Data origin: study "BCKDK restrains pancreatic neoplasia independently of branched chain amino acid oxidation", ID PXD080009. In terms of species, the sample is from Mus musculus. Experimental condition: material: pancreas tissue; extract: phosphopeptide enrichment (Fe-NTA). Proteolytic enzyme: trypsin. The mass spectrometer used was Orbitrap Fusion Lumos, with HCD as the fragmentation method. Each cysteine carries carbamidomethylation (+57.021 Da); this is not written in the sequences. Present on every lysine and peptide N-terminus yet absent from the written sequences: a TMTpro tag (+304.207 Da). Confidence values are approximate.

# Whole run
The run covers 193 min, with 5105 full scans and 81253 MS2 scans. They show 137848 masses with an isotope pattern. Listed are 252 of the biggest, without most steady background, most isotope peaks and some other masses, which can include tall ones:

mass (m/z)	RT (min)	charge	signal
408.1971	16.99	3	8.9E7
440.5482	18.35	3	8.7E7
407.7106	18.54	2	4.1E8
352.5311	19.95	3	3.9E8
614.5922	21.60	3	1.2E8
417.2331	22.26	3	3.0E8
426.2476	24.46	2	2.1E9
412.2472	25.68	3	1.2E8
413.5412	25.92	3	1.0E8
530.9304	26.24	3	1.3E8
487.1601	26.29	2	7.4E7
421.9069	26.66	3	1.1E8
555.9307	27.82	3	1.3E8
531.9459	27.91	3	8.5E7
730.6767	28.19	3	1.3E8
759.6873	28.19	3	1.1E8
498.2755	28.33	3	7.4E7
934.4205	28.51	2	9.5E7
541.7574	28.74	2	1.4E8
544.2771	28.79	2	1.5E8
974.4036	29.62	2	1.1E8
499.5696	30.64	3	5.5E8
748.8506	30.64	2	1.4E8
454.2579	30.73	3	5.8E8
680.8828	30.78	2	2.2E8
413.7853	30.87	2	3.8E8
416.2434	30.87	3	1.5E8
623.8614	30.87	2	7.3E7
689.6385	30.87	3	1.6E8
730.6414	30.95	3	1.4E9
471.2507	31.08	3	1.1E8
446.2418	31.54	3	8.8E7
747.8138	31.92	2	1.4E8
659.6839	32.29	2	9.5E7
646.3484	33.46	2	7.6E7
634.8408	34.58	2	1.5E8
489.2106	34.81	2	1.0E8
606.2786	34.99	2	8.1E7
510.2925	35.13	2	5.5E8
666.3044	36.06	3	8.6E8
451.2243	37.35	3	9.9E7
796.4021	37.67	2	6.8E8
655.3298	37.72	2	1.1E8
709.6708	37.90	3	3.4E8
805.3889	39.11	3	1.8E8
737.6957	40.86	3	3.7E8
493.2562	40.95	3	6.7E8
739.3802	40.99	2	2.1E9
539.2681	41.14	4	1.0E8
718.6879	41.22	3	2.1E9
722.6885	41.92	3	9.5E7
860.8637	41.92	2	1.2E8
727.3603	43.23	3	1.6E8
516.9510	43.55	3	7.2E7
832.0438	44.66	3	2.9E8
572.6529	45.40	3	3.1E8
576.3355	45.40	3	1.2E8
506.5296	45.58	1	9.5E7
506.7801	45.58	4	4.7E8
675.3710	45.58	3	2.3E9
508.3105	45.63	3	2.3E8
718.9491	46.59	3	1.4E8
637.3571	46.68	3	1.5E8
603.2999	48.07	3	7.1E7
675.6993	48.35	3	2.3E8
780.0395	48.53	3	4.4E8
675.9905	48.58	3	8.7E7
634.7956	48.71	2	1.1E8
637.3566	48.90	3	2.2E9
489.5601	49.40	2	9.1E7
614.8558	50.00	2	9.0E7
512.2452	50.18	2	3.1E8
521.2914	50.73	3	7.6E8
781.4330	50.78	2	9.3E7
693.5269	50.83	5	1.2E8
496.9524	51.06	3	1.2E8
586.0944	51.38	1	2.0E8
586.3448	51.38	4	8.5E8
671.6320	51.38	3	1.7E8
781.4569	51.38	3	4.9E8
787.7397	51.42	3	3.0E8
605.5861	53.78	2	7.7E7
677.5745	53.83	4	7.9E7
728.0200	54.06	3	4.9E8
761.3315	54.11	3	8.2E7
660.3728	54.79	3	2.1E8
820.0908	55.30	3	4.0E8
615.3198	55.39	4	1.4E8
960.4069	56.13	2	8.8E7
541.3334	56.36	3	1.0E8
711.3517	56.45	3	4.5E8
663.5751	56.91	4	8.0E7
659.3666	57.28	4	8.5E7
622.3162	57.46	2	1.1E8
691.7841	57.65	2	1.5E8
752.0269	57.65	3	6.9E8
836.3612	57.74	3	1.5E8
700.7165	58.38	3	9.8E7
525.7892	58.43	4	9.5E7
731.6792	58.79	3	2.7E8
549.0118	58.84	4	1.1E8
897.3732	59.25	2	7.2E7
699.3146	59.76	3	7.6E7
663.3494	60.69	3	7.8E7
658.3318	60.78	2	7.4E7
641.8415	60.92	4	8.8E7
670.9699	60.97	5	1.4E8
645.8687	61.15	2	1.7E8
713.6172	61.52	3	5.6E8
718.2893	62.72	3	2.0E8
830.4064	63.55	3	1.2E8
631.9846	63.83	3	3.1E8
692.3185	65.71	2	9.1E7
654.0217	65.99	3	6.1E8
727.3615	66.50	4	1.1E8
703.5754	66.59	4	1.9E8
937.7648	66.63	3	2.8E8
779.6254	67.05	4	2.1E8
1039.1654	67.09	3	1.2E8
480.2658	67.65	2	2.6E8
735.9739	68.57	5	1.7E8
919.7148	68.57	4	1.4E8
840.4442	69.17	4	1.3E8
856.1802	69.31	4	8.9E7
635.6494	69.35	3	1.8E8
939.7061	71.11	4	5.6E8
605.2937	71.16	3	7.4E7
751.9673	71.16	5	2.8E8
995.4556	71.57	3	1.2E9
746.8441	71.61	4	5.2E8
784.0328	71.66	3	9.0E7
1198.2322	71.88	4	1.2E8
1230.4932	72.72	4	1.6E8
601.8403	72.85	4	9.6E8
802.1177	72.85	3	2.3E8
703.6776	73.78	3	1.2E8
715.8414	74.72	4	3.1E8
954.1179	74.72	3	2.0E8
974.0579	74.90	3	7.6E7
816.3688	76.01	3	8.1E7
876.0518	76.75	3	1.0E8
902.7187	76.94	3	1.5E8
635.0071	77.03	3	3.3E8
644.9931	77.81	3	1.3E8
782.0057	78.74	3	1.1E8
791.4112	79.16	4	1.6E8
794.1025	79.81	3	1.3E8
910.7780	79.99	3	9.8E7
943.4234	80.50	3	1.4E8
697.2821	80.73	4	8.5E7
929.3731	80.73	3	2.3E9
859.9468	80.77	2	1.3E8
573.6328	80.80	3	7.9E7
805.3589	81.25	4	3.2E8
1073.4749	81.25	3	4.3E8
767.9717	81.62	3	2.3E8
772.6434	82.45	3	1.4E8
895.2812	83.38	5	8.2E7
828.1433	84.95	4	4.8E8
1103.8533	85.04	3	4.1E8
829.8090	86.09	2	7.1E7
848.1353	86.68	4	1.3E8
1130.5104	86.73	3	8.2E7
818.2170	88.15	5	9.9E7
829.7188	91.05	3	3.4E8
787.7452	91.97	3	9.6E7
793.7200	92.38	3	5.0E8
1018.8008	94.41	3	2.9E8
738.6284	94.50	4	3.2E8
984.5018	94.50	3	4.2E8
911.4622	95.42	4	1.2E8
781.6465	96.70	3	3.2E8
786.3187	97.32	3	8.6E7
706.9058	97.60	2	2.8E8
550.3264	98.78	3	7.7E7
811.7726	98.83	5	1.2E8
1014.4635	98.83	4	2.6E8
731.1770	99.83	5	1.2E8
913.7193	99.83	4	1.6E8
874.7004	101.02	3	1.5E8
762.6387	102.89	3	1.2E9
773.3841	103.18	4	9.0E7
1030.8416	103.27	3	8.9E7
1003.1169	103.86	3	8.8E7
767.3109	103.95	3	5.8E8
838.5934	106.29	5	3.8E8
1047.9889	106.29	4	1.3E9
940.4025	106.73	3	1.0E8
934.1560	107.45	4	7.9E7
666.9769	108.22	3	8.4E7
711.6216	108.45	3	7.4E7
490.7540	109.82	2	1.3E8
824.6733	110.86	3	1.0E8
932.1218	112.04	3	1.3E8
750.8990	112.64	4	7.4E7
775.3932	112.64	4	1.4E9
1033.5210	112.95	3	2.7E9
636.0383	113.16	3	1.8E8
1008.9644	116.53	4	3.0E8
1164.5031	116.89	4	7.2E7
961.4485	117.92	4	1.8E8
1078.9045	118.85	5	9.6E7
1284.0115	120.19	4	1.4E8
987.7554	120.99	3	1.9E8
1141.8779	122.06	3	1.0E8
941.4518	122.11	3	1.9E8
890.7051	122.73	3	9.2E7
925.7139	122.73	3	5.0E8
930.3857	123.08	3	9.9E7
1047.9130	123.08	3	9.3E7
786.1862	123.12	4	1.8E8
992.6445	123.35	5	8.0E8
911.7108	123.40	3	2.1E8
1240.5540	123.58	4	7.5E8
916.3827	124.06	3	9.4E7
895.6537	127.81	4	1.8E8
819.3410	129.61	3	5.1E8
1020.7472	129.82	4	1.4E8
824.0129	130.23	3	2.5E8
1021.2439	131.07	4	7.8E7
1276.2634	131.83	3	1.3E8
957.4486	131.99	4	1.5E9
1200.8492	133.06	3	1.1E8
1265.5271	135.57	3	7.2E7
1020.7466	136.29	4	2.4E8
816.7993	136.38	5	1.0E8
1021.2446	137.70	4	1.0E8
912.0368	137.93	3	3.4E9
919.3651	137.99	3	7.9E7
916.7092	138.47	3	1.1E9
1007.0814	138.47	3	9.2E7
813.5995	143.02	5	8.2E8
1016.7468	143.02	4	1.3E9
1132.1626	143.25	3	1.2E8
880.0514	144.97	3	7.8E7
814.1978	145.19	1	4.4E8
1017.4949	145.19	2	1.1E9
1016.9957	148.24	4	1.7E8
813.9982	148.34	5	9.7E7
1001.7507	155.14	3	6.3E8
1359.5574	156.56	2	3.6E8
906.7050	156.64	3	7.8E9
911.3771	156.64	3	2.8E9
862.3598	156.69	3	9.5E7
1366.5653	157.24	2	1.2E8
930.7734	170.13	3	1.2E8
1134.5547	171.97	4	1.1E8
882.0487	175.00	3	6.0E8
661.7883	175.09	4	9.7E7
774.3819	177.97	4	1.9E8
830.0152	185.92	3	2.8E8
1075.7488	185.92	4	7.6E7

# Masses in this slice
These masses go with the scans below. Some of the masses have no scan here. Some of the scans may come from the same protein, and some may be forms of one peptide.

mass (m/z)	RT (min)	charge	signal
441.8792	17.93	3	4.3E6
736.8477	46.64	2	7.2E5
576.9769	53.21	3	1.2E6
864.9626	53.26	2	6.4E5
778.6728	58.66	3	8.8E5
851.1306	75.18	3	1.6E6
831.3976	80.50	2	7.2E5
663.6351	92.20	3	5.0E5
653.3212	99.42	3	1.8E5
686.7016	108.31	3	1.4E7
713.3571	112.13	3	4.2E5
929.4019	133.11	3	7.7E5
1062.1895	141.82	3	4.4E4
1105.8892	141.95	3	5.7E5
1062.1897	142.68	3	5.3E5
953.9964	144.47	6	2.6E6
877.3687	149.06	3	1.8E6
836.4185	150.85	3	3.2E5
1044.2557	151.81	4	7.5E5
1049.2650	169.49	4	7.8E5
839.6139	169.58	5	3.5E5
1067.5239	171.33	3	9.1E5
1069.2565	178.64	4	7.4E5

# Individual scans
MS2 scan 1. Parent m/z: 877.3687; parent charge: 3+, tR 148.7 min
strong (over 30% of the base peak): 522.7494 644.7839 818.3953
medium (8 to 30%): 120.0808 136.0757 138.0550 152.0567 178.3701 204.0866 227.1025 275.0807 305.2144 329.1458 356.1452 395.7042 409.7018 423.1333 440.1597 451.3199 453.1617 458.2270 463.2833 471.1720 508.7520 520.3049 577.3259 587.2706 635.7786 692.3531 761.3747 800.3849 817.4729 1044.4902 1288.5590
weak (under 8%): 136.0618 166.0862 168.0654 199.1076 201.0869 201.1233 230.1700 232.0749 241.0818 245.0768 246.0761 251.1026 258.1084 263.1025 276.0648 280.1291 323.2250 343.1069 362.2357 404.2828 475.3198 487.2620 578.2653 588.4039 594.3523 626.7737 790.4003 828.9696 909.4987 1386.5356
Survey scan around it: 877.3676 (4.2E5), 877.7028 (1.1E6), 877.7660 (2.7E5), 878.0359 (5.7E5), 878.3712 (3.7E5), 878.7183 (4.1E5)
Candidates:
1) GTGGDS(+79.97)GPEEDYLSLGAEACNF, 0.99
Protein: Synaptopodin-2 (Synpo2, Q91YE8)
What each peak is: y1 166.0862, y2 280.1291, y3 440.1597, b1 362.2357, b2 463.2833, b3 520.3049, b4 577.3259, b5 692.3531, b11 1386.5356, y2-NH3 263.1025, y3-NH3 423.1333, b6-H3PO4 761.3747, b7-H3PO4 818.3953, b9-H3PO4 1044.4902, b11-H3PO4 1288.5590, internal-GAE 258.1084, internal-GAEA 329.1458, internal-PEE 356.1452, internal-PEED 471.1720, immonium F 120.0808, immonium Y 136.0757, intact tag 305.2144

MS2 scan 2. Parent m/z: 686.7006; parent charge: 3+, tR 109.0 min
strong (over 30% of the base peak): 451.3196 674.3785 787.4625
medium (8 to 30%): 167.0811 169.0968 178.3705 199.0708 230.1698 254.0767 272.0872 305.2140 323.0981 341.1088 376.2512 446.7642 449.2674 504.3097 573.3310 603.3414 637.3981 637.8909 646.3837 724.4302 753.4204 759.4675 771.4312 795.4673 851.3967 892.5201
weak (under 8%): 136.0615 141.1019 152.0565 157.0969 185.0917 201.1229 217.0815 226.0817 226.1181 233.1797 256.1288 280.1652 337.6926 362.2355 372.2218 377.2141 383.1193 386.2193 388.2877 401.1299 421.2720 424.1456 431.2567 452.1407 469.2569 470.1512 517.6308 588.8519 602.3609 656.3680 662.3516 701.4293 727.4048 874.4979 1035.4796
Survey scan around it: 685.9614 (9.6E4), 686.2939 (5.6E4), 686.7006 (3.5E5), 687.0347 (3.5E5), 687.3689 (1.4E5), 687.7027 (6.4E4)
Candidates:
1) AQS(+79.97)PTPSLPASWK, 0.95
Protein: Synaptopodin-2 (Synpo2, Q91YE8)
What each peak is: y1 451.3196, y2 637.3981, y3 724.4302, y4 795.4673, y5 892.5201, y5^2 446.7642, b1 376.2512, b2 504.3097, b3-H3PO4 573.3310, b5-H3PO4 771.4312, b5-H2O 851.3967, b7-H2O 1035.4796, internal-PAS 256.1288, intact tag 305.2140

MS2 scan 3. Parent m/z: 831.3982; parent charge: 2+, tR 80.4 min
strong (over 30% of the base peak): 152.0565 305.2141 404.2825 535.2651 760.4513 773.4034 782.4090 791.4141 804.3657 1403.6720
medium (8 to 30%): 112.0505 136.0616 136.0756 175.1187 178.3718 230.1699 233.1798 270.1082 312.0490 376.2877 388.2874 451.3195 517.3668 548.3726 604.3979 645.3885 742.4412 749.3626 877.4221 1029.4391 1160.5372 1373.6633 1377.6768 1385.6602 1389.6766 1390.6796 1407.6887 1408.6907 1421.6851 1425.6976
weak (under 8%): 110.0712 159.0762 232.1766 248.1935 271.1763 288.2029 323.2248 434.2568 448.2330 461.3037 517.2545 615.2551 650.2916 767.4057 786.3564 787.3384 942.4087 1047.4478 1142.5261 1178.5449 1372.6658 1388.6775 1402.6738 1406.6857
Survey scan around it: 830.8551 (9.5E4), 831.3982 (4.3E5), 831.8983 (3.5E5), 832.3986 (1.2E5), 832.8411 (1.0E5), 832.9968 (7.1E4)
Candidates:
1) VLSSS(+79.97)PGDSCLR, 0.90
2) VLSS(+79.97)SPGDSCLR, 0.10
The site of the modification is ambiguous.
Protein: Pumilio homolog 1 (Pum1, Q80U78)
What each peak is (top candidate): y1 175.1187, y2 288.2029, y3 448.2330, y4 535.2651, y5 650.2916, y7 804.3657, b1 404.2825, b2 517.3668, b3 604.3979, y2-NH3 271.1763, y4-H2O 517.2545, y7-H2O 786.3564, y7-NH3 787.3384, y10-H3PO4 1047.4478, y11-H3PO4 1160.5372, b5-H3PO4 760.4513, a1 376.2877, p-H3PO4^2 782.4090, internal-PGD 270.1082, intact tag 305.2141

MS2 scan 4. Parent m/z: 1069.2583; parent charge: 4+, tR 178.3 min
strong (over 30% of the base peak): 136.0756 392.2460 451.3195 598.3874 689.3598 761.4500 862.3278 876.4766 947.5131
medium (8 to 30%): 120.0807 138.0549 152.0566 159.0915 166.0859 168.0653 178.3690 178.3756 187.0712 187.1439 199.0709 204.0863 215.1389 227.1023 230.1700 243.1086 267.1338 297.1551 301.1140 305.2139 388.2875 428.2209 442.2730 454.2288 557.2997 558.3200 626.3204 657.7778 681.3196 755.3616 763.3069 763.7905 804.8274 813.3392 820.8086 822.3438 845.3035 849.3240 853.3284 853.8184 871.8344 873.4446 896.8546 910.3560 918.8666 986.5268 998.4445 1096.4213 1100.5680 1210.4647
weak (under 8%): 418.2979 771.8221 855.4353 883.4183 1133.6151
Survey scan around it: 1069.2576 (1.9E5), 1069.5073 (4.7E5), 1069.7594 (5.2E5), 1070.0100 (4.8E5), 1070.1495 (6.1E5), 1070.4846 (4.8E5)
Candidates:
1) HDS(+79.97)EQDNSDNNTIFVQGLGENVTIESVADYFK, 0.95
Protein: RNA-binding protein FUS (Fus, P56959)
What each peak is: y1 451.3195, y2 598.3874, y3 761.4500, y4 876.4766, y5 947.5131, y7 1133.6151, b1 442.2730, b2 557.2997, b6 1096.4213, b7 1210.4647, b10^2 763.7905, b11^2 820.8086, b3-H3PO4 626.3204, b4-H3PO4 755.3616, b5-H3PO4 883.4183, b6-H3PO4 998.4445, b9-H3PO4^2 657.7778, b11-H3PO4^2 771.8221, b12-H3PO4^2 822.3438, b12-H2O^2 862.3278, b13-H2O^2 918.8666, internal-GE 187.0712, internal-TI-CO 187.1439, internal-TI 215.1389, internal-GEN 301.1140, immonium F 120.0807, immonium Y 136.0756, intact tag 305.2139

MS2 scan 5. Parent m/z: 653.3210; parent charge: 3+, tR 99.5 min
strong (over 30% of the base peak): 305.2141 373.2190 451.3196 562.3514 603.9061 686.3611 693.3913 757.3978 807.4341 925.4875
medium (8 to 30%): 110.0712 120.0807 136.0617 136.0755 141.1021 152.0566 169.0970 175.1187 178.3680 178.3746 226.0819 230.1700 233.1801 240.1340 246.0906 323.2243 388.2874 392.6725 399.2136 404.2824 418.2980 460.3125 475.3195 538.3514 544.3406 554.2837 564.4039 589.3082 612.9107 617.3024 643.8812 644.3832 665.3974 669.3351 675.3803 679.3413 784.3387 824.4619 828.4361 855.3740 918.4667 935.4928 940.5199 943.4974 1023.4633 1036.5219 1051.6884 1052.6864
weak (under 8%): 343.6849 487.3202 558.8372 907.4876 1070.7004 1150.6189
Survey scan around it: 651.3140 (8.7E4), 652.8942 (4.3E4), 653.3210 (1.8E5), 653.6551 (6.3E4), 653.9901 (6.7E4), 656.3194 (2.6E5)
Candidates:
1) LGSMNQPAAPFS(+79.97)PTR, 0.99
Protein: Synaptopodin-2 (Synpo2, Q91YE8)
What each peak is: y1 175.1187, y3 373.2190, y6 784.3387, y6^2 392.6725, y7 855.3740, y9 1023.4633, b1 418.2980, b2 475.3195, b3 562.3514, b4 693.3913, b5 807.4341, b6 935.4928, y5-H3PO4 589.3082, y6-H3PO4 686.3611, y6-H3PO4^2 343.6849, y7-H3PO4 757.3978, y8-H3PO4 828.4361, y9-H3PO4 925.4875, b3-H2O 544.3406, b4-H2O 675.3803, b6-NH3 918.4667, a4 665.3974, internal-PA-CO 141.1021, internal-PA 169.0970, internal-PAA 240.1340, internal-MN 246.0906, immonium F 120.0807, intact tag 305.2141

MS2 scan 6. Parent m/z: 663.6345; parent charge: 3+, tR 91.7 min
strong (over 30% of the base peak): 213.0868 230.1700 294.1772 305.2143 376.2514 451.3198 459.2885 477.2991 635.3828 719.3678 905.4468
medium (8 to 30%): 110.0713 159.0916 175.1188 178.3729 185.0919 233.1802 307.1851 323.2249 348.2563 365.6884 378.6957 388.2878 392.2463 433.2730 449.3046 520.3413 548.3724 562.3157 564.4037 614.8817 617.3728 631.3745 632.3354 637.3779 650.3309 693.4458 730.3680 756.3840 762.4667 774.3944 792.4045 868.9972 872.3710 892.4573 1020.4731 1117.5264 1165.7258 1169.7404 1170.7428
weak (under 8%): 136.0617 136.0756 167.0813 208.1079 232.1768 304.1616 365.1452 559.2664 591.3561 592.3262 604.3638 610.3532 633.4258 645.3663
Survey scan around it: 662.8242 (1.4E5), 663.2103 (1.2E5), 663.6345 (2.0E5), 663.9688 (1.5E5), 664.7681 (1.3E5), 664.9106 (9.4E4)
Candidates:
1) STS(+79.97)PDPDWSSQLER, 0.80
2) ST(+79.97)SPDPDWSSQLER, 0.15
The site of the modification is ambiguous.
Protein: Synaptopodin-2 (Synpo2, Q91YE8)
What each peak is (top candidate): y1 175.1188, y2 304.1616, y5 632.3354, y6 719.3678, y7 905.4468, y8 1020.4731, y9 1117.5264, y9^2 559.2664, b1 392.2463, b5 872.3710, b3-H3PO4 562.3157, b5-H3PO4 774.3944, immonium W 159.0916, intact tag 305.2143

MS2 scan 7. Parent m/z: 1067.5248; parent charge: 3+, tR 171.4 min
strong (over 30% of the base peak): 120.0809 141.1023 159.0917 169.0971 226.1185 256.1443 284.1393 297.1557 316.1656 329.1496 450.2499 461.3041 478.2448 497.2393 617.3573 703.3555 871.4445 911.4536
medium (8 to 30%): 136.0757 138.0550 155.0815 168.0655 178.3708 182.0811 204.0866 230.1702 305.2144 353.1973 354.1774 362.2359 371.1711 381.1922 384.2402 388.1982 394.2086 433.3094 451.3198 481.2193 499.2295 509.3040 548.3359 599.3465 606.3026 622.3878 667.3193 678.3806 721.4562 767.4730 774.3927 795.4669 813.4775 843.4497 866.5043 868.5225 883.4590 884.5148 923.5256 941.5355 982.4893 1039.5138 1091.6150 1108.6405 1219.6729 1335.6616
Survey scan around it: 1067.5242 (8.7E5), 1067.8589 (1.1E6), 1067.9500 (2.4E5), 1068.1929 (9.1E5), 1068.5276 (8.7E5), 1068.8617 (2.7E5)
Candidates:
1) GVSS(+79.97)PVAGPAQPPPWPQPAPWSQPAFY, 0.90
Protein: Synaptopodin-2 (Synpo2, Q91YE8)
What each peak is: y1 182.0811, y2 329.1496, y4 497.2393, b1 362.2359, b2 461.3041, b3 548.3359, b6 911.4536, b7 982.4893, b8 1039.5138, b11 1335.6616, b4-H3PO4 617.3573, b6-H3PO4 813.4775, b7-H3PO4 884.5148, b8-H3PO4 941.5355, a2 433.3094, a6 883.4590, internal-AGP 226.1185, internal-PAQ 297.1557, internal-PAF 316.1656, internal-GPAQ 354.1774, internal-PWS 371.1711, internal-PPW 381.1922, internal-PAQP 394.2086, internal-PPPW 478.2448, internal-PWSQ 499.2295, internal-PPWPQ 606.3026, internal-PAPWSQ 667.3193, internal-PPPWPQ 703.3555, immonium F 120.0809, immonium Y 136.0757, immonium W 159.0917, intact tag 305.2144

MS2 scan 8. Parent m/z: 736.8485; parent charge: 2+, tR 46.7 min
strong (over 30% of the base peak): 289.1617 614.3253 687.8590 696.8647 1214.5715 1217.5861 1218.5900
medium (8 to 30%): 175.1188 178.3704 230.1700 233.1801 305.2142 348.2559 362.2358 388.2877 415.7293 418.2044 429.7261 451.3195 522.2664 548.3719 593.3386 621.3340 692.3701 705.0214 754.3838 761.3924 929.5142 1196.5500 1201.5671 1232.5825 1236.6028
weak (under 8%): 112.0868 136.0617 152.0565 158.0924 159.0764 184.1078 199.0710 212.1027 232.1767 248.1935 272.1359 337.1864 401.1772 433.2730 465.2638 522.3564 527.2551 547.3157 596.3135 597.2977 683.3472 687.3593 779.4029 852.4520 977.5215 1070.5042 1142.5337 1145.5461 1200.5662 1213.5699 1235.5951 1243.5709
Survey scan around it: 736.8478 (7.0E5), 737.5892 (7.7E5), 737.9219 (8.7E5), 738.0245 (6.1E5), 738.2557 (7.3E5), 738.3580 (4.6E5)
Candidates:
1) GCVAS(+79.97)PVEGGR, 0.99
Protein: Synaptopodin-2 (Synpo2, Q91YE8)
What each peak is: y1 175.1188, y3 289.1617, y4 418.2044, y6 614.3253, b1 362.2358, b2 522.2664, b3 621.3340, b4 692.3701, y1-NH3 158.0924, y3-NH3 272.1359, y4-NH3 401.1772, y6-H2O 596.3135, y6-NH3 597.2977, y7-H3PO4 683.3472, y8-H3PO4 754.3838, b5-H3PO4 761.3924, a3 593.3386, p-H3PO4^2 687.8590, immonium R-NH3 112.0868, intact tag 305.2142

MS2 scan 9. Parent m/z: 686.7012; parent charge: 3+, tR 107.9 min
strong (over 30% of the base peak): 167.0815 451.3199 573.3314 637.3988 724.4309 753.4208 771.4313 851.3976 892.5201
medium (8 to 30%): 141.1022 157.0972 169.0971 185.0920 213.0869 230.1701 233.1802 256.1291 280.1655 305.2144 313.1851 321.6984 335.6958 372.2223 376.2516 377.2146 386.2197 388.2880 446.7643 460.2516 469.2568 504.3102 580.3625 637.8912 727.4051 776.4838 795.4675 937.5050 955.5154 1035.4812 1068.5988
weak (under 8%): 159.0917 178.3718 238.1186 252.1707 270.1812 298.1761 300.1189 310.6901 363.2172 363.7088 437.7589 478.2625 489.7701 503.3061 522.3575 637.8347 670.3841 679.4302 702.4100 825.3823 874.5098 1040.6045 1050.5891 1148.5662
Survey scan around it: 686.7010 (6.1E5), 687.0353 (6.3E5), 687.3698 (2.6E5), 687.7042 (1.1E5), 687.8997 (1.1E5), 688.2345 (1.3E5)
The same precursor as scan 2. Shared peaks include scan 2's b1, b2, y1, y2, y3, y4, y5 and y5^2.
Candidates:
1) AQS(+79.97)PTPSLPASWK, 0.99
Protein: Synaptopodin-2 (Synpo2, Q91YE8)
What each peak is: y1 451.3199, y2 637.3988, y3 724.4309, y4 795.4675, y5 892.5201, y5^2 446.7643, y6^2 503.3061, b1 376.2516, b2 504.3102, y2-NH3^2 310.6901, y5-H2O 874.5098, y5-H2O^2 437.7589, b3-H3PO4 573.3314, b4-H3PO4 670.3841, b5-H3PO4 771.4313, b5-H2O 851.3976, b7-H3PO4 955.5154, b7-H2O 1035.4812, b8-H3PO4 1068.5988, b8-H2O 1148.5662, internal-PA-CO 141.1022, internal-PS-CO 157.0972, internal-PS-H2O 167.0815, internal-PA 169.0971, internal-PS 185.0920, internal-PAS-H2O 238.1186, internal-PAS 256.1291, internal-PSL-H2O 280.1655, internal-PSL 298.1761, immonium W 159.0917, intact tag 305.2144

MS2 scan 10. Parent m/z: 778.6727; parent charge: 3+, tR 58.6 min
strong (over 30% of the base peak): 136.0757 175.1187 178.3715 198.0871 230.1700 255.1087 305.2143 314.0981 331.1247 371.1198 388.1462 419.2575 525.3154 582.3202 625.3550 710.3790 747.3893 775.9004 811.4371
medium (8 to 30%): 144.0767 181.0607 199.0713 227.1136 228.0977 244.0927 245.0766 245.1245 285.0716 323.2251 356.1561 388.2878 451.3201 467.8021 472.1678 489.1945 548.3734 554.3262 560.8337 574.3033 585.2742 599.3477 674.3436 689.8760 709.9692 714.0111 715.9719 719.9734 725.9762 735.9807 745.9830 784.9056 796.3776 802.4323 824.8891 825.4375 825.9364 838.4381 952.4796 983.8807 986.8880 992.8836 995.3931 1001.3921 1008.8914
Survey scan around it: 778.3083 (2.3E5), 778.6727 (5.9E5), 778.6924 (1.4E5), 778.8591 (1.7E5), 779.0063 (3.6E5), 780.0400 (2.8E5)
Candidates: unidentified

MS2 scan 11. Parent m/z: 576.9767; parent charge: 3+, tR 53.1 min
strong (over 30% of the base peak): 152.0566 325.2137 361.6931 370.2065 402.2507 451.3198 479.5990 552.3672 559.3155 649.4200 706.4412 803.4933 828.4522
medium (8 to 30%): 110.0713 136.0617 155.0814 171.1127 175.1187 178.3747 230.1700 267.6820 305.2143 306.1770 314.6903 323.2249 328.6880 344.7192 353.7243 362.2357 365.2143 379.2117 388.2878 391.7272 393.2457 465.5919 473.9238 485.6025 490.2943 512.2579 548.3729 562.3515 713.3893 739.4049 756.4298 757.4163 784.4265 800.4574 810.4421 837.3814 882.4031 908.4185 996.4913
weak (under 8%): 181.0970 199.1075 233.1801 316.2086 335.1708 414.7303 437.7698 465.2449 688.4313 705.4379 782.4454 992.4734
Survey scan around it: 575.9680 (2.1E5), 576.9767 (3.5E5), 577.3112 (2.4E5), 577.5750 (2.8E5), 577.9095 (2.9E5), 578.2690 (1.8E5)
Candidates:
1) GQS(+79.97)PTAPGPTK, 0.99
Protein: Microtubule-associated protein 6 (Map6, Q7TSJ2)
What each peak is: y1 451.3198, y2 552.3672, y3 649.4200, y3^2 325.2137, y4 706.4412, y4^2 353.7243, y5 803.4933, y5^2 402.2507, y6^2 437.7698, b1 362.2357, b2 490.2943, y2-H2O^2 267.6820, y3-H2O^2 316.2086, y4-H2O 688.4313, y4-H2O^2 344.7192, y5-H2O^2 393.2457, b3-H3PO4 559.3155, b5-H3PO4 757.4163, b5-H2O 837.3814, b6-H3PO4 828.4522, b6-H2O 908.4185, internal-PG 155.0814, internal-PT-CO 171.1127, internal-PT-H2O 181.0970, internal-PT 199.1075, intact tag 305.2143

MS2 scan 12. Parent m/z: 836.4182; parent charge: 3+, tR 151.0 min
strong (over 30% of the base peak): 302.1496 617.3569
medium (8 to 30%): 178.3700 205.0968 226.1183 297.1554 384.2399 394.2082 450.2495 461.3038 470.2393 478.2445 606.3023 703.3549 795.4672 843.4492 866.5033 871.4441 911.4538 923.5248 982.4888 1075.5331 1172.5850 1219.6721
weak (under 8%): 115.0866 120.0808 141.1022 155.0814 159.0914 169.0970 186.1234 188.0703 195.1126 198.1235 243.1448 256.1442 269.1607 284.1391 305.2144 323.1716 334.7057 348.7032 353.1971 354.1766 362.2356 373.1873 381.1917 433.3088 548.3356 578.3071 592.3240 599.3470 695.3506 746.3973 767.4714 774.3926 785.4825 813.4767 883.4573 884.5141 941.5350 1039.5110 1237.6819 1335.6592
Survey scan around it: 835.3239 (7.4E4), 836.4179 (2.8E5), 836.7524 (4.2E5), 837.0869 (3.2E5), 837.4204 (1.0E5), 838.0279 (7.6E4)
Relative to scan 7, this peptide measures about 693.32 Da lighter. The peaks in common include that scan's b1, b2, b3, b6, b7, b8 and b11.
Candidates:
1) GVSS(+79.97)PVAGPAQPPPWPQPAPW, 0.99
Protein: Synaptopodin-2 (Synpo2, Q91YE8)
What each peak is: y1 205.0968, y2 302.1496, y3 373.1873, y4 470.2393, y6 695.3506, y9 1075.5331, y10 1172.5850, b1 362.2356, b2 461.3038, b3 548.3356, b6 911.4538, b7 982.4888, b8 1039.5110, b11 1335.6592, y2-H2O 284.1391, b4-H3PO4 617.3569, b6-H3PO4 813.4767, b7-H3PO4 884.5141, b8-H3PO4 941.5350, b11-H3PO4 1237.6819, a2 433.3088, a6 883.4573, internal-PA-CO 141.1022, internal-GP 155.0814, internal-PA 169.0970, internal-PP 195.1126, internal-QP-CO 198.1235, internal-QP 226.1183, internal-PAQ 297.1554, internal-QPP 323.1716, internal-GPAQ 354.1766, internal-PPW 381.1917, internal-PAQP 394.2082, internal-PPPW 478.2445, internal-PPWPQ 606.3023, internal-PPPWPQ 703.3549, immonium W 159.0914, intact tag 305.2144

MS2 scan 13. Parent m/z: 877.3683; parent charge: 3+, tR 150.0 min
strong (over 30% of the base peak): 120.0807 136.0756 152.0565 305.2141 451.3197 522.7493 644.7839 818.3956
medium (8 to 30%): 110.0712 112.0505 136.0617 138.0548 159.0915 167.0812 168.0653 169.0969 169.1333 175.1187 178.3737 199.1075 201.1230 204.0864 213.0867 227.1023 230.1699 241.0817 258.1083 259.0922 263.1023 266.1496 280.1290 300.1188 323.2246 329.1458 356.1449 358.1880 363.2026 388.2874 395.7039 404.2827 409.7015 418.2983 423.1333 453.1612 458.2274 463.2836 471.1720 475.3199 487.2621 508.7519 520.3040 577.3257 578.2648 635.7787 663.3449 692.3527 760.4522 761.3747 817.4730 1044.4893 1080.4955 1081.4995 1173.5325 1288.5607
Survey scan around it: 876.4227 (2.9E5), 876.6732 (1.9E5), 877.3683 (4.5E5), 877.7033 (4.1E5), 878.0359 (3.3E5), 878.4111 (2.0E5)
Same precursor as scan 1. Recurring here: that scan's b2, b3, b4, b5 and y2.
Candidates:
1) GTGGDS(+79.97)GPEEDYLSLGAEACNF, 0.99
Protein: Synaptopodin-2 (Synpo2, Q91YE8)
What each peak is: y2 280.1290, y10 1081.4995, b2 463.2836, b3 520.3040, b4 577.3257, b5 692.3527, y2-NH3 263.1023, y3-NH3 423.1333, b6-H3PO4 761.3747, b7-H3PO4 818.3956, b9-H3PO4 1044.4893, b10-H3PO4 1173.5325, b11-H3PO4 1288.5607, internal-GAE 258.1083, internal-GAEA 329.1458, internal-PEE 356.1449, internal-PEED 471.1720, immonium F 120.0807, immonium Y 136.0756, intact tag 305.2141

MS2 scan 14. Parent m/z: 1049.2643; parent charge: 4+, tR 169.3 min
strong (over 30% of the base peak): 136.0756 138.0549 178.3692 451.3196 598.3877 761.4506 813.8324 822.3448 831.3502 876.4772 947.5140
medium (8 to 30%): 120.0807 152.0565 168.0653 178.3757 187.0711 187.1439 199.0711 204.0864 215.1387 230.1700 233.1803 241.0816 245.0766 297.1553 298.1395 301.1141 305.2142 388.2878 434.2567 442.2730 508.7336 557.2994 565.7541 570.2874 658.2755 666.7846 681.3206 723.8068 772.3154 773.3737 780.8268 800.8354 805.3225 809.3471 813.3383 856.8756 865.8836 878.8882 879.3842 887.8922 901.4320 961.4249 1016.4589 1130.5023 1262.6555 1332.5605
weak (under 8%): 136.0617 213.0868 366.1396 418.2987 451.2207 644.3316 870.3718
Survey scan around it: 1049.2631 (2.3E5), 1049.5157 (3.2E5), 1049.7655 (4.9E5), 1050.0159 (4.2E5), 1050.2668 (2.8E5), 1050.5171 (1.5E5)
Compared with scan 4, this peptide measures about 79.98 Da lighter. The peaks in common include that scan's b1, b2, y1, y2, y3, y4 and y5. Shifted by that mass, divided by the ion's charge: that scan's b6 to 1016.4589, b7 to 1130.5023, b10^2 to 723.8068, b11^2 to 780.8268.
Candidates:
1) HDSEQDNSDNNTIFVQGLGENVTIESVADYFK, 0.99
Protein: RNA-binding protein FUS (Fus, P56959)
What each peak is: y1 451.3196, y2 598.3877, y3 761.4506, y4 876.4772, y5 947.5140, y8 1262.6555, b1 442.2730, b2 557.2994, b3 644.3316, b4 773.3737, b5 901.4320, b5^2 451.2207, b6 1016.4589, b6^2 508.7336, b7 1130.5023, b7^2 565.7541, b9 1332.5605, b9^2 666.7846, b10^2 723.8068, b11^2 780.8268, b12^2 831.3502, b13^2 887.8922, b14^2 961.4249, b9-NH3^2 658.2755, b11-NH3^2 772.3154, b12-H2O^2 822.3448, b13-H2O^2 878.8882, b13-NH3^2 879.3842, internal-GE 187.0711, internal-TI-CO 187.1439, internal-TI 215.1387, internal-GEN 301.1141, immonium F 120.0807, immonium Y 136.0756, intact tag 305.2142

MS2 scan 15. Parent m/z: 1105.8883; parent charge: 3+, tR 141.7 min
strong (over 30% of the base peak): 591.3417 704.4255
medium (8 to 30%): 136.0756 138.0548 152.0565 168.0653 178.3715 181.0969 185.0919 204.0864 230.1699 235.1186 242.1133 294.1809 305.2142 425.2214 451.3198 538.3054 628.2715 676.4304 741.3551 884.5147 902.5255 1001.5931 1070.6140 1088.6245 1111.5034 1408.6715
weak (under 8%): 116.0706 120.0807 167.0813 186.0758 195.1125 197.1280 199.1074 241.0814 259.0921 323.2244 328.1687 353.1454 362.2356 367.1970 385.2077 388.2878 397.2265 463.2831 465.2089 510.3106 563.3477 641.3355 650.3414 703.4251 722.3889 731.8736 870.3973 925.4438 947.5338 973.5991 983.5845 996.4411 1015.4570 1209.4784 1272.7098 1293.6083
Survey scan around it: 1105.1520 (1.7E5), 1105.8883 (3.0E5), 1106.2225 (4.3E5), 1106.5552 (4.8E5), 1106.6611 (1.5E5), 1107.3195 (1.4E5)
Candidates:
1) GTQLPTVSPSPPVMIPTVPHTEYIEGS(+79.97)P, 0.90
2) GTQLPTVSPSPPVMIPTVPHT(+79.97)EYIEGSP, 0.05
The site of the modification is ambiguous.
Protein: Microtubule-associated protein 6 (Map6, Q7TSJ2)
What each peak is (top candidate): y1 116.0706, y10 1209.4784, b1 362.2356, b2 463.2831, b3 591.3417, b4 704.4255, b6 902.5255, b7 1001.5931, b8 1088.6245, b10 1272.7098, y2-H3PO4 185.0919, y3-H3PO4 242.1133, y10-H3PO4 1111.5034, y13-H3PO4 1408.6715, b6-H2O 884.5147, b7-H2O 983.5845, b8-H2O 1070.6140, a3 563.3477, a4 676.4304, a7 973.5991, internal-PT-H2O 181.0969, internal-PP 195.1125, internal-PV 197.1280, internal-PT 199.1074, internal-PH 235.1186, internal-PPV 294.1809, internal-PVM 328.1687, internal-PTVS 385.2077, internal-PPVM 425.2214, internal-PHTE 465.2089, internal-PPVMI 538.3054, internal-PHTEY 628.2715, internal-PHTEYI 741.3551, immonium Y 136.0756, intact tag 305.2142

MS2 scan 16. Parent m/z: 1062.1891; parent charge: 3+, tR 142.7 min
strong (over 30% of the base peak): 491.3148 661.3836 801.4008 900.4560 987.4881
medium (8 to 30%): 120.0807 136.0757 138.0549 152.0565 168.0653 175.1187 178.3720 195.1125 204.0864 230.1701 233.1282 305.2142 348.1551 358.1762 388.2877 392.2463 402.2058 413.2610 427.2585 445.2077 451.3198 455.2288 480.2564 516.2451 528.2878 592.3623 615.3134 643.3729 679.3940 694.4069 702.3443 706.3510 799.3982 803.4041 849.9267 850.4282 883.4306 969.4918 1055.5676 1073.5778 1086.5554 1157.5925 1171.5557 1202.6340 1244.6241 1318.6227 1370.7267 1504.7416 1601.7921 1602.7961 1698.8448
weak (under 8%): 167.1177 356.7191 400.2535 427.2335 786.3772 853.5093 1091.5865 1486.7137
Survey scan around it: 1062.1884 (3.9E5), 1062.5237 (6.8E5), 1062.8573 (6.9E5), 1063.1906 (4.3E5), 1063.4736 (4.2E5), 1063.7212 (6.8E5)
Candidates:
1) SVTS(+79.97)PISDFPAPPPYSAVSPPPEAFSR, 0.70
2) SVTSPIS(+79.97)DFPAPPPYSAVSPPPEAFSR, 0.30
The site of the modification is ambiguous.
Protein: Synaptopodin-2 (Synpo2, Q91YE8)
What each peak is (top candidate): y1 175.1187, y4 480.2564, y6 706.3510, y7 803.4041, y7^2 402.2058, y8 900.4560, y9 987.4881, y10 1086.5554, y11 1157.5925, y12 1244.6241, y14 1504.7416, y15 1601.7921, y15^2 801.4008, y16 1698.8448, y16^2 849.9267, b1 392.2463, b2 491.3148, b3 592.3623, b6 969.4918, b8 1171.5557, b9 1318.6227, b11 1486.7137, y7-NH3 786.3772, y8-NH3 883.4306, b4-H3PO4 661.3836, b8-H3PO4 1073.5778, internal-PP-CO 167.1177, internal-PP 195.1125, internal-PYS 348.1551, internal-PPY 358.1762, internal-PPYS 445.2077, internal-PPPY 455.2288, internal-PPYSA 516.2451, internal-PPYSAV 615.3134, immonium F 120.0807, immonium Y 136.0757, intact tag 305.2142, y16^2 M+1 850.4282, y15 M+1 1602.7961

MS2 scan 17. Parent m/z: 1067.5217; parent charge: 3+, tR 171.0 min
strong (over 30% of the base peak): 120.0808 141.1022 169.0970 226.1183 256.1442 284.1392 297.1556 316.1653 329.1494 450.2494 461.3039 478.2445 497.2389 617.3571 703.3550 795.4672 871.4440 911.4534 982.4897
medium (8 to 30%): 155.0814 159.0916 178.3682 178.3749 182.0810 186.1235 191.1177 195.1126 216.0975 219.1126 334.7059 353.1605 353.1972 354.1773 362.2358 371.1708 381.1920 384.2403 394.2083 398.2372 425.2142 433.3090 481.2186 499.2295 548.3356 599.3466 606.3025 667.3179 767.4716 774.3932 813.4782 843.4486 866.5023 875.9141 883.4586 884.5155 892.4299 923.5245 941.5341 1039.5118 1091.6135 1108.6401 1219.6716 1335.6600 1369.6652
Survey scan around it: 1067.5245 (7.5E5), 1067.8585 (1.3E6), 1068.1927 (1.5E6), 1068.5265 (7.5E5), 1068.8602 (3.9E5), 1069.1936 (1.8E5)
Same precursor as scan 7 and at about the same time. Shared peaks include scan 7's b3, b6, b7, b8, b11, y1, y2 and y4.
Candidates:
1) GVSS(+79.97)PVAGPAQPPPWPQPAPWSQPAFY, 0.75
2) something unlisted, 0.25
Protein: Synaptopodin-2 (Synpo2, Q91YE8), if the peptide is right
What each peak is: y1 182.0810, y2 329.1494, y4 497.2389, b1 362.2358, b2 461.3039, b3 548.3356, b6 911.4534, b7 982.4897, b8 1039.5118, b11 1335.6600, b4-H3PO4 617.3571, b6-H3PO4 813.4782, b7-H3PO4 884.5155, b8-H3PO4 941.5341, a2 433.3090, a6 883.4586, internal-AGP 226.1183, internal-PAQ 297.1556, internal-PAF 316.1653, internal-PWS-H2O 353.1605, internal-GPAQ 354.1773, internal-PWS 371.1708, internal-PPW 381.1920, internal-PAQP 394.2083, internal-PPPW 478.2445, internal-PWSQ 499.2295, internal-PPWPQ 606.3025, internal-PAPWSQ 667.3179, internal-PPPWPQ 703.3550, immonium F 120.0808, immonium W 159.0916

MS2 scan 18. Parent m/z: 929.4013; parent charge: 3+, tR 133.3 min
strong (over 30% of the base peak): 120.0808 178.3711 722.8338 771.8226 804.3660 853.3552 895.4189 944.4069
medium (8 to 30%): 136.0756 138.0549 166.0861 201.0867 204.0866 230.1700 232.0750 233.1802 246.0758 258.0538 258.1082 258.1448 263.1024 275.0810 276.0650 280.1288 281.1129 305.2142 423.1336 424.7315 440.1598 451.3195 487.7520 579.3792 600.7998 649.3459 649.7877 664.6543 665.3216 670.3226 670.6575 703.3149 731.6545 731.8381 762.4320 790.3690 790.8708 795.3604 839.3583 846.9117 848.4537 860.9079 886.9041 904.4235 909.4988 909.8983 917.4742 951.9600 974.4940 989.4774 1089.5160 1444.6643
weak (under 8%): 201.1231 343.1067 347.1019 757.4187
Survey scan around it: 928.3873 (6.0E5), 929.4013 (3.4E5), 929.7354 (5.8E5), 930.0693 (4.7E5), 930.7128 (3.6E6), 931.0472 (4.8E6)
Against scan 1, the neutral mass is about 156.10 Da heavier. Recurring here: scan 1's y1, y2 and y3. Moved by the same mass: that scan's b5 to 848.4537 (b6 here).
Candidates:
1) RGTGGDS(+79.97)GPEEDYLSLGAEACNF, 0.99
Protein: Synaptopodin-2 (Synpo2, Q91YE8)
What each peak is: y1 166.0861, y2 280.1288, y3 440.1598, b6 848.4537, b6^2 424.7315, b10^2 649.7877, b12^2 771.8226, b13^2 853.3552, b14^2 909.8983, y2-NH3 263.1024, y3-NH3 423.1336, b7-H3PO4 917.4742, b8-H3PO4 974.4940, b8-H3PO4^2 487.7520, b10-H3PO4^2 600.7998, b11-H3PO4^2 665.3216, b12-H3PO4 1444.6643, b12-H3PO4^2 722.8338, b13-H3PO4^2 804.3660, b14-H3PO4^2 860.9079, b15-H3PO4^2 904.4235, b15-H2O^2 944.4069, b17-H3PO4^2 989.4774, b19-H3PO4^2 1089.5160, internal-AE 201.0867, internal-LS 201.1231, internal-AC 232.0750, internal-GAE 258.1082, internal-SLG 258.1448, internal-CN 275.0810, immonium F 120.0808, immonium Y 136.0756, intact tag 305.2142

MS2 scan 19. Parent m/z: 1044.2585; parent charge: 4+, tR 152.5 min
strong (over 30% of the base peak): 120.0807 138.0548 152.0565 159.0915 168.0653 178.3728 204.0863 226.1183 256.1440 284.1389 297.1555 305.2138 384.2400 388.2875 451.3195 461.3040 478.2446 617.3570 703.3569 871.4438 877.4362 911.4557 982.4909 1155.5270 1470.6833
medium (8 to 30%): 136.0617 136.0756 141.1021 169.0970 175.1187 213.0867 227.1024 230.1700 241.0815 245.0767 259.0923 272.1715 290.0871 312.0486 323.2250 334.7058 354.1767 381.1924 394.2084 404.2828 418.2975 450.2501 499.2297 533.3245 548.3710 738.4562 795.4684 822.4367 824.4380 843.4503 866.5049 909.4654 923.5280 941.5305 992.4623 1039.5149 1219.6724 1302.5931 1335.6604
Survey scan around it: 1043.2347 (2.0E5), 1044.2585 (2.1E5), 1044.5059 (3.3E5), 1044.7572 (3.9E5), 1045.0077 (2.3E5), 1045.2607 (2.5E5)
Relative to scan 7, this peptide measures about 973.45 Da heavier. The peaks in common include that scan's b2, b6, b7, b8 and b11. Moved by the same mass: scan 7's y1 to 1155.5270 (y10 here), y2 to 1302.5931 (y11 here), y4 to 1470.6833 (y13 here).
Candidates:
1) GVSS(+79.97)PVAGPAQPPPWPQPAPWSQPAFYDSSEQIASR, 0.70
2) GVS(+79.97)SPVAGPAQPPPWPQPAPWSQPAFYDSSEQIASR, 0.20
The site of the modification is ambiguous.
Protein: Synaptopodin-2 (Synpo2, Q91YE8)
What each peak is (top candidate): y1 175.1187, y8 877.4362, y9 992.4623, y10 1155.5270, y11 1302.5931, y13 1470.6833, b2 461.3040, b6 911.4557, b7 982.4909, b8 1039.5149, b11 1335.6604, b4-H3PO4 617.3570, b8-H3PO4 941.5305, internal-AGP 226.1183, internal-PAQ 297.1555, internal-GPAQ 354.1767, internal-PPW 381.1924, internal-PAQP 394.2084, internal-PPPW 478.2446, internal-PWSQ 499.2297, internal-PPPWPQ 703.3569, immonium F 120.0807, immonium Y 136.0756, immonium W 159.0915, intact tag 305.2138

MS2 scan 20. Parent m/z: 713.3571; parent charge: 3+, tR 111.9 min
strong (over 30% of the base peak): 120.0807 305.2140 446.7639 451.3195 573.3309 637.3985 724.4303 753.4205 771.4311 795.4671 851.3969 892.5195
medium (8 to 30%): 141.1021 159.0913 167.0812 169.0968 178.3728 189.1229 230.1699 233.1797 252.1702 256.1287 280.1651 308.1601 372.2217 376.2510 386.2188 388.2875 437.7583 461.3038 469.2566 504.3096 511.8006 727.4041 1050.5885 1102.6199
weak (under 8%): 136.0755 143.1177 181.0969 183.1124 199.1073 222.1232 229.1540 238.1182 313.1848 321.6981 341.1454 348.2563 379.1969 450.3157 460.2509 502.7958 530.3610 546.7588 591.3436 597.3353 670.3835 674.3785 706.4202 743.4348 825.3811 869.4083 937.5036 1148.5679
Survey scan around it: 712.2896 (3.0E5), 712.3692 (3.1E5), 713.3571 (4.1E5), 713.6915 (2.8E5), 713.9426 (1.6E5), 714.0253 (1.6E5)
Relative to scan 9, this peptide measures about 79.97 Da heavier. The peaks in common include scan 9's b1, b2, y1, y2, y3, y4, y5 and y5^2.
Candidates:
1) AQS(+79.97)PTPS(+79.97)LPASWK, 0.90
2) AQSPT(+79.97)PS(+79.97)LPASWK, 0.05
The site of the modification is ambiguous.
Protein: Synaptopodin-2 (Synpo2, Q91YE8)
What each peak is (top candidate): y1 451.3195, y2 637.3985, y3 724.4303, y4 795.4671, y5 892.5195, y5^2 446.7639, b1 376.2510, b2 504.3096, b5 869.4083, y3-H2O 706.4202, y5-H2O^2 437.7583, b3-H3PO4 573.3309, b4-H3PO4 670.3835, b5-H3PO4 771.4311, b5-H2O 851.3969, b8-H3PO4 1148.5679, a1 348.2563, internal-PA-CO 141.1021, internal-PA 169.0968, internal-PT-H2O 181.0969, internal-PT 199.1073, internal-PAS-H2O 238.1182, internal-PAS 256.1287, immonium W 159.0913, intact tag 305.2140

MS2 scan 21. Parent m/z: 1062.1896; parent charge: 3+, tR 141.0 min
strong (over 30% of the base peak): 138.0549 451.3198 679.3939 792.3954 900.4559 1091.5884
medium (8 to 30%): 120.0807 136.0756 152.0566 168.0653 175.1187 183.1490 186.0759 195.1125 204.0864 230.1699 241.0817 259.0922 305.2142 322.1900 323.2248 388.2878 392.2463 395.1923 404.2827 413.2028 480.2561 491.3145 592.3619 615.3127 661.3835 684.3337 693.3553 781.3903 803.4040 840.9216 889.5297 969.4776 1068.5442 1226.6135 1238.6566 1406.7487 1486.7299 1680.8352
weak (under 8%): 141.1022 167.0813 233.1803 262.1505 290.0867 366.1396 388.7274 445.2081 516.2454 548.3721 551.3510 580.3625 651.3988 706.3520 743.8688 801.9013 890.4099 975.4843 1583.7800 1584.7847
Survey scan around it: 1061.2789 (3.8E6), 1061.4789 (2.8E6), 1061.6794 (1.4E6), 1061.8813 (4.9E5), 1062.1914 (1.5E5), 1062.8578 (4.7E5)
Candidates:
1) SVTSPISDFPAPPPYSAVS(+79.97)PPPEAFSR, 0.99
Protein: Synaptopodin-2 (Synpo2, Q91YE8)
What each peak is: y1 175.1187, y2 262.1505, y4 480.2561, y6 706.3520, y7 803.4040, y8 900.4559, b1 392.2463, b2 491.3145, b3 592.3619, b4 679.3939, b6 889.5297, b8 1091.5884, b9 1238.6566, b11 1406.7487, y9-H3PO4 969.4776, y10-H3PO4 1068.5442, y12-H3PO4 1226.6135, y14-H3PO4 1486.7299, y14-H3PO4^2 743.8688, y15-H3PO4 1583.7800, y15-H3PO4^2 792.3954, y16-H3PO4 1680.8352, y16-H3PO4^2 840.9216, b4-H2O 661.3835, a4 651.3988, internal-PP 195.1125, internal-PPEA 395.1923, internal-PISD 413.2028, internal-PPYS 445.2081, internal-PPYSA 516.2454, internal-PPYSAV 615.3127, immonium F 120.0807, immonium Y 136.0756, intact tag 305.2142, y15-H3PO4 M+1 1584.7847

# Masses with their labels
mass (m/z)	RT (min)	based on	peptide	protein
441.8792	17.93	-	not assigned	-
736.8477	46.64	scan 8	GCVAS(+79.97)PVEGGR	Synpo2
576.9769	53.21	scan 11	GQS(+79.97)PTAPGPTK	Map6
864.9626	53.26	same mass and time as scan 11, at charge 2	GQS(+79.97)PTAPGPTK	Map6
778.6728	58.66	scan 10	not assigned	-
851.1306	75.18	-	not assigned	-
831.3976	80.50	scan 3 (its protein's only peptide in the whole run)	VLSSS(+79.97)PGDSCLR (site uncertain)	Pum1 (rests on one peptide)
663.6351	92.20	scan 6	STS(+79.97)PDPDWSSQLER (site uncertain)	Synpo2
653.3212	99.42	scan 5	LGSMNQPAAPFS(+79.97)PTR	Synpo2
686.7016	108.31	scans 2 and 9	AQS(+79.97)PTPSLPASWK	Synpo2
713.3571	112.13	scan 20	AQS(+79.97)PTPS(+79.97)LPASWK (site uncertain)	Synpo2
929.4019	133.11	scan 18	RGTGGDS(+79.97)GPEEDYLSLGAEACNF	Synpo2
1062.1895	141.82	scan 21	SVTSPISDFPAPPPYSAVS(+79.97)PPPEAFSR	Synpo2
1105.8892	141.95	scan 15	GTQLPTVSPSPPVMIPTVPHTEYIEGS(+79.97)P (site uncertain)	Map6
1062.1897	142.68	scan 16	SVTS(+79.97)PISDFPAPPPYSAVSPPPEAFSR (site uncertain)	Synpo2
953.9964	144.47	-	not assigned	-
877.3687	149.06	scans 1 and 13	GTGGDS(+79.97)GPEEDYLSLGAEACNF	Synpo2
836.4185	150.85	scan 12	GVSS(+79.97)PVAGPAQPPPWPQPAPW	Synpo2
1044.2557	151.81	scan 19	GVSS(+79.97)PVAGPAQPPPWPQPAPWSQPAFYDSSEQIASR (site uncertain)	Synpo2
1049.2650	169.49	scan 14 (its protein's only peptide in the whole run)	HDSEQDNSDNNTIFVQGLGENVTIESVADYFK	Fus (rests on one peptide)
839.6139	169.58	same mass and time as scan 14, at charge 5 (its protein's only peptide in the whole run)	HDSEQDNSDNNTIFVQGLGENVTIESVADYFK	Fus (rests on one peptide)
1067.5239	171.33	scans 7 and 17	GVSS(+79.97)PVAGPAQPPPWPQPAPWSQPAFY	Synpo2
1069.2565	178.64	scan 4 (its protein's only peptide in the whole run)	HDS(+79.97)EQDNSDNNTIFVQGLGENVTIESVADYFK	Fus (rests on one peptide)

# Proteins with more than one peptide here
- Scans 1, 2, 5, 6, 7, 8, 9, 12, 13, 16, 18, 19, 20 and 21: 10 peptides of Synaptopodin-2 (Synpo2, Q91YE8). These scans cover residues 218-231, 296-306, 585-662, 713-735 and 893-905 of its 1087 residues. Scan 17 may belong here too.
- Scans 11 and 15: 2 peptides of Microtubule-associated protein 6 (Map6, Q7TSJ2). These scans cover residues 630-640 and 879-906 of its 906 residues.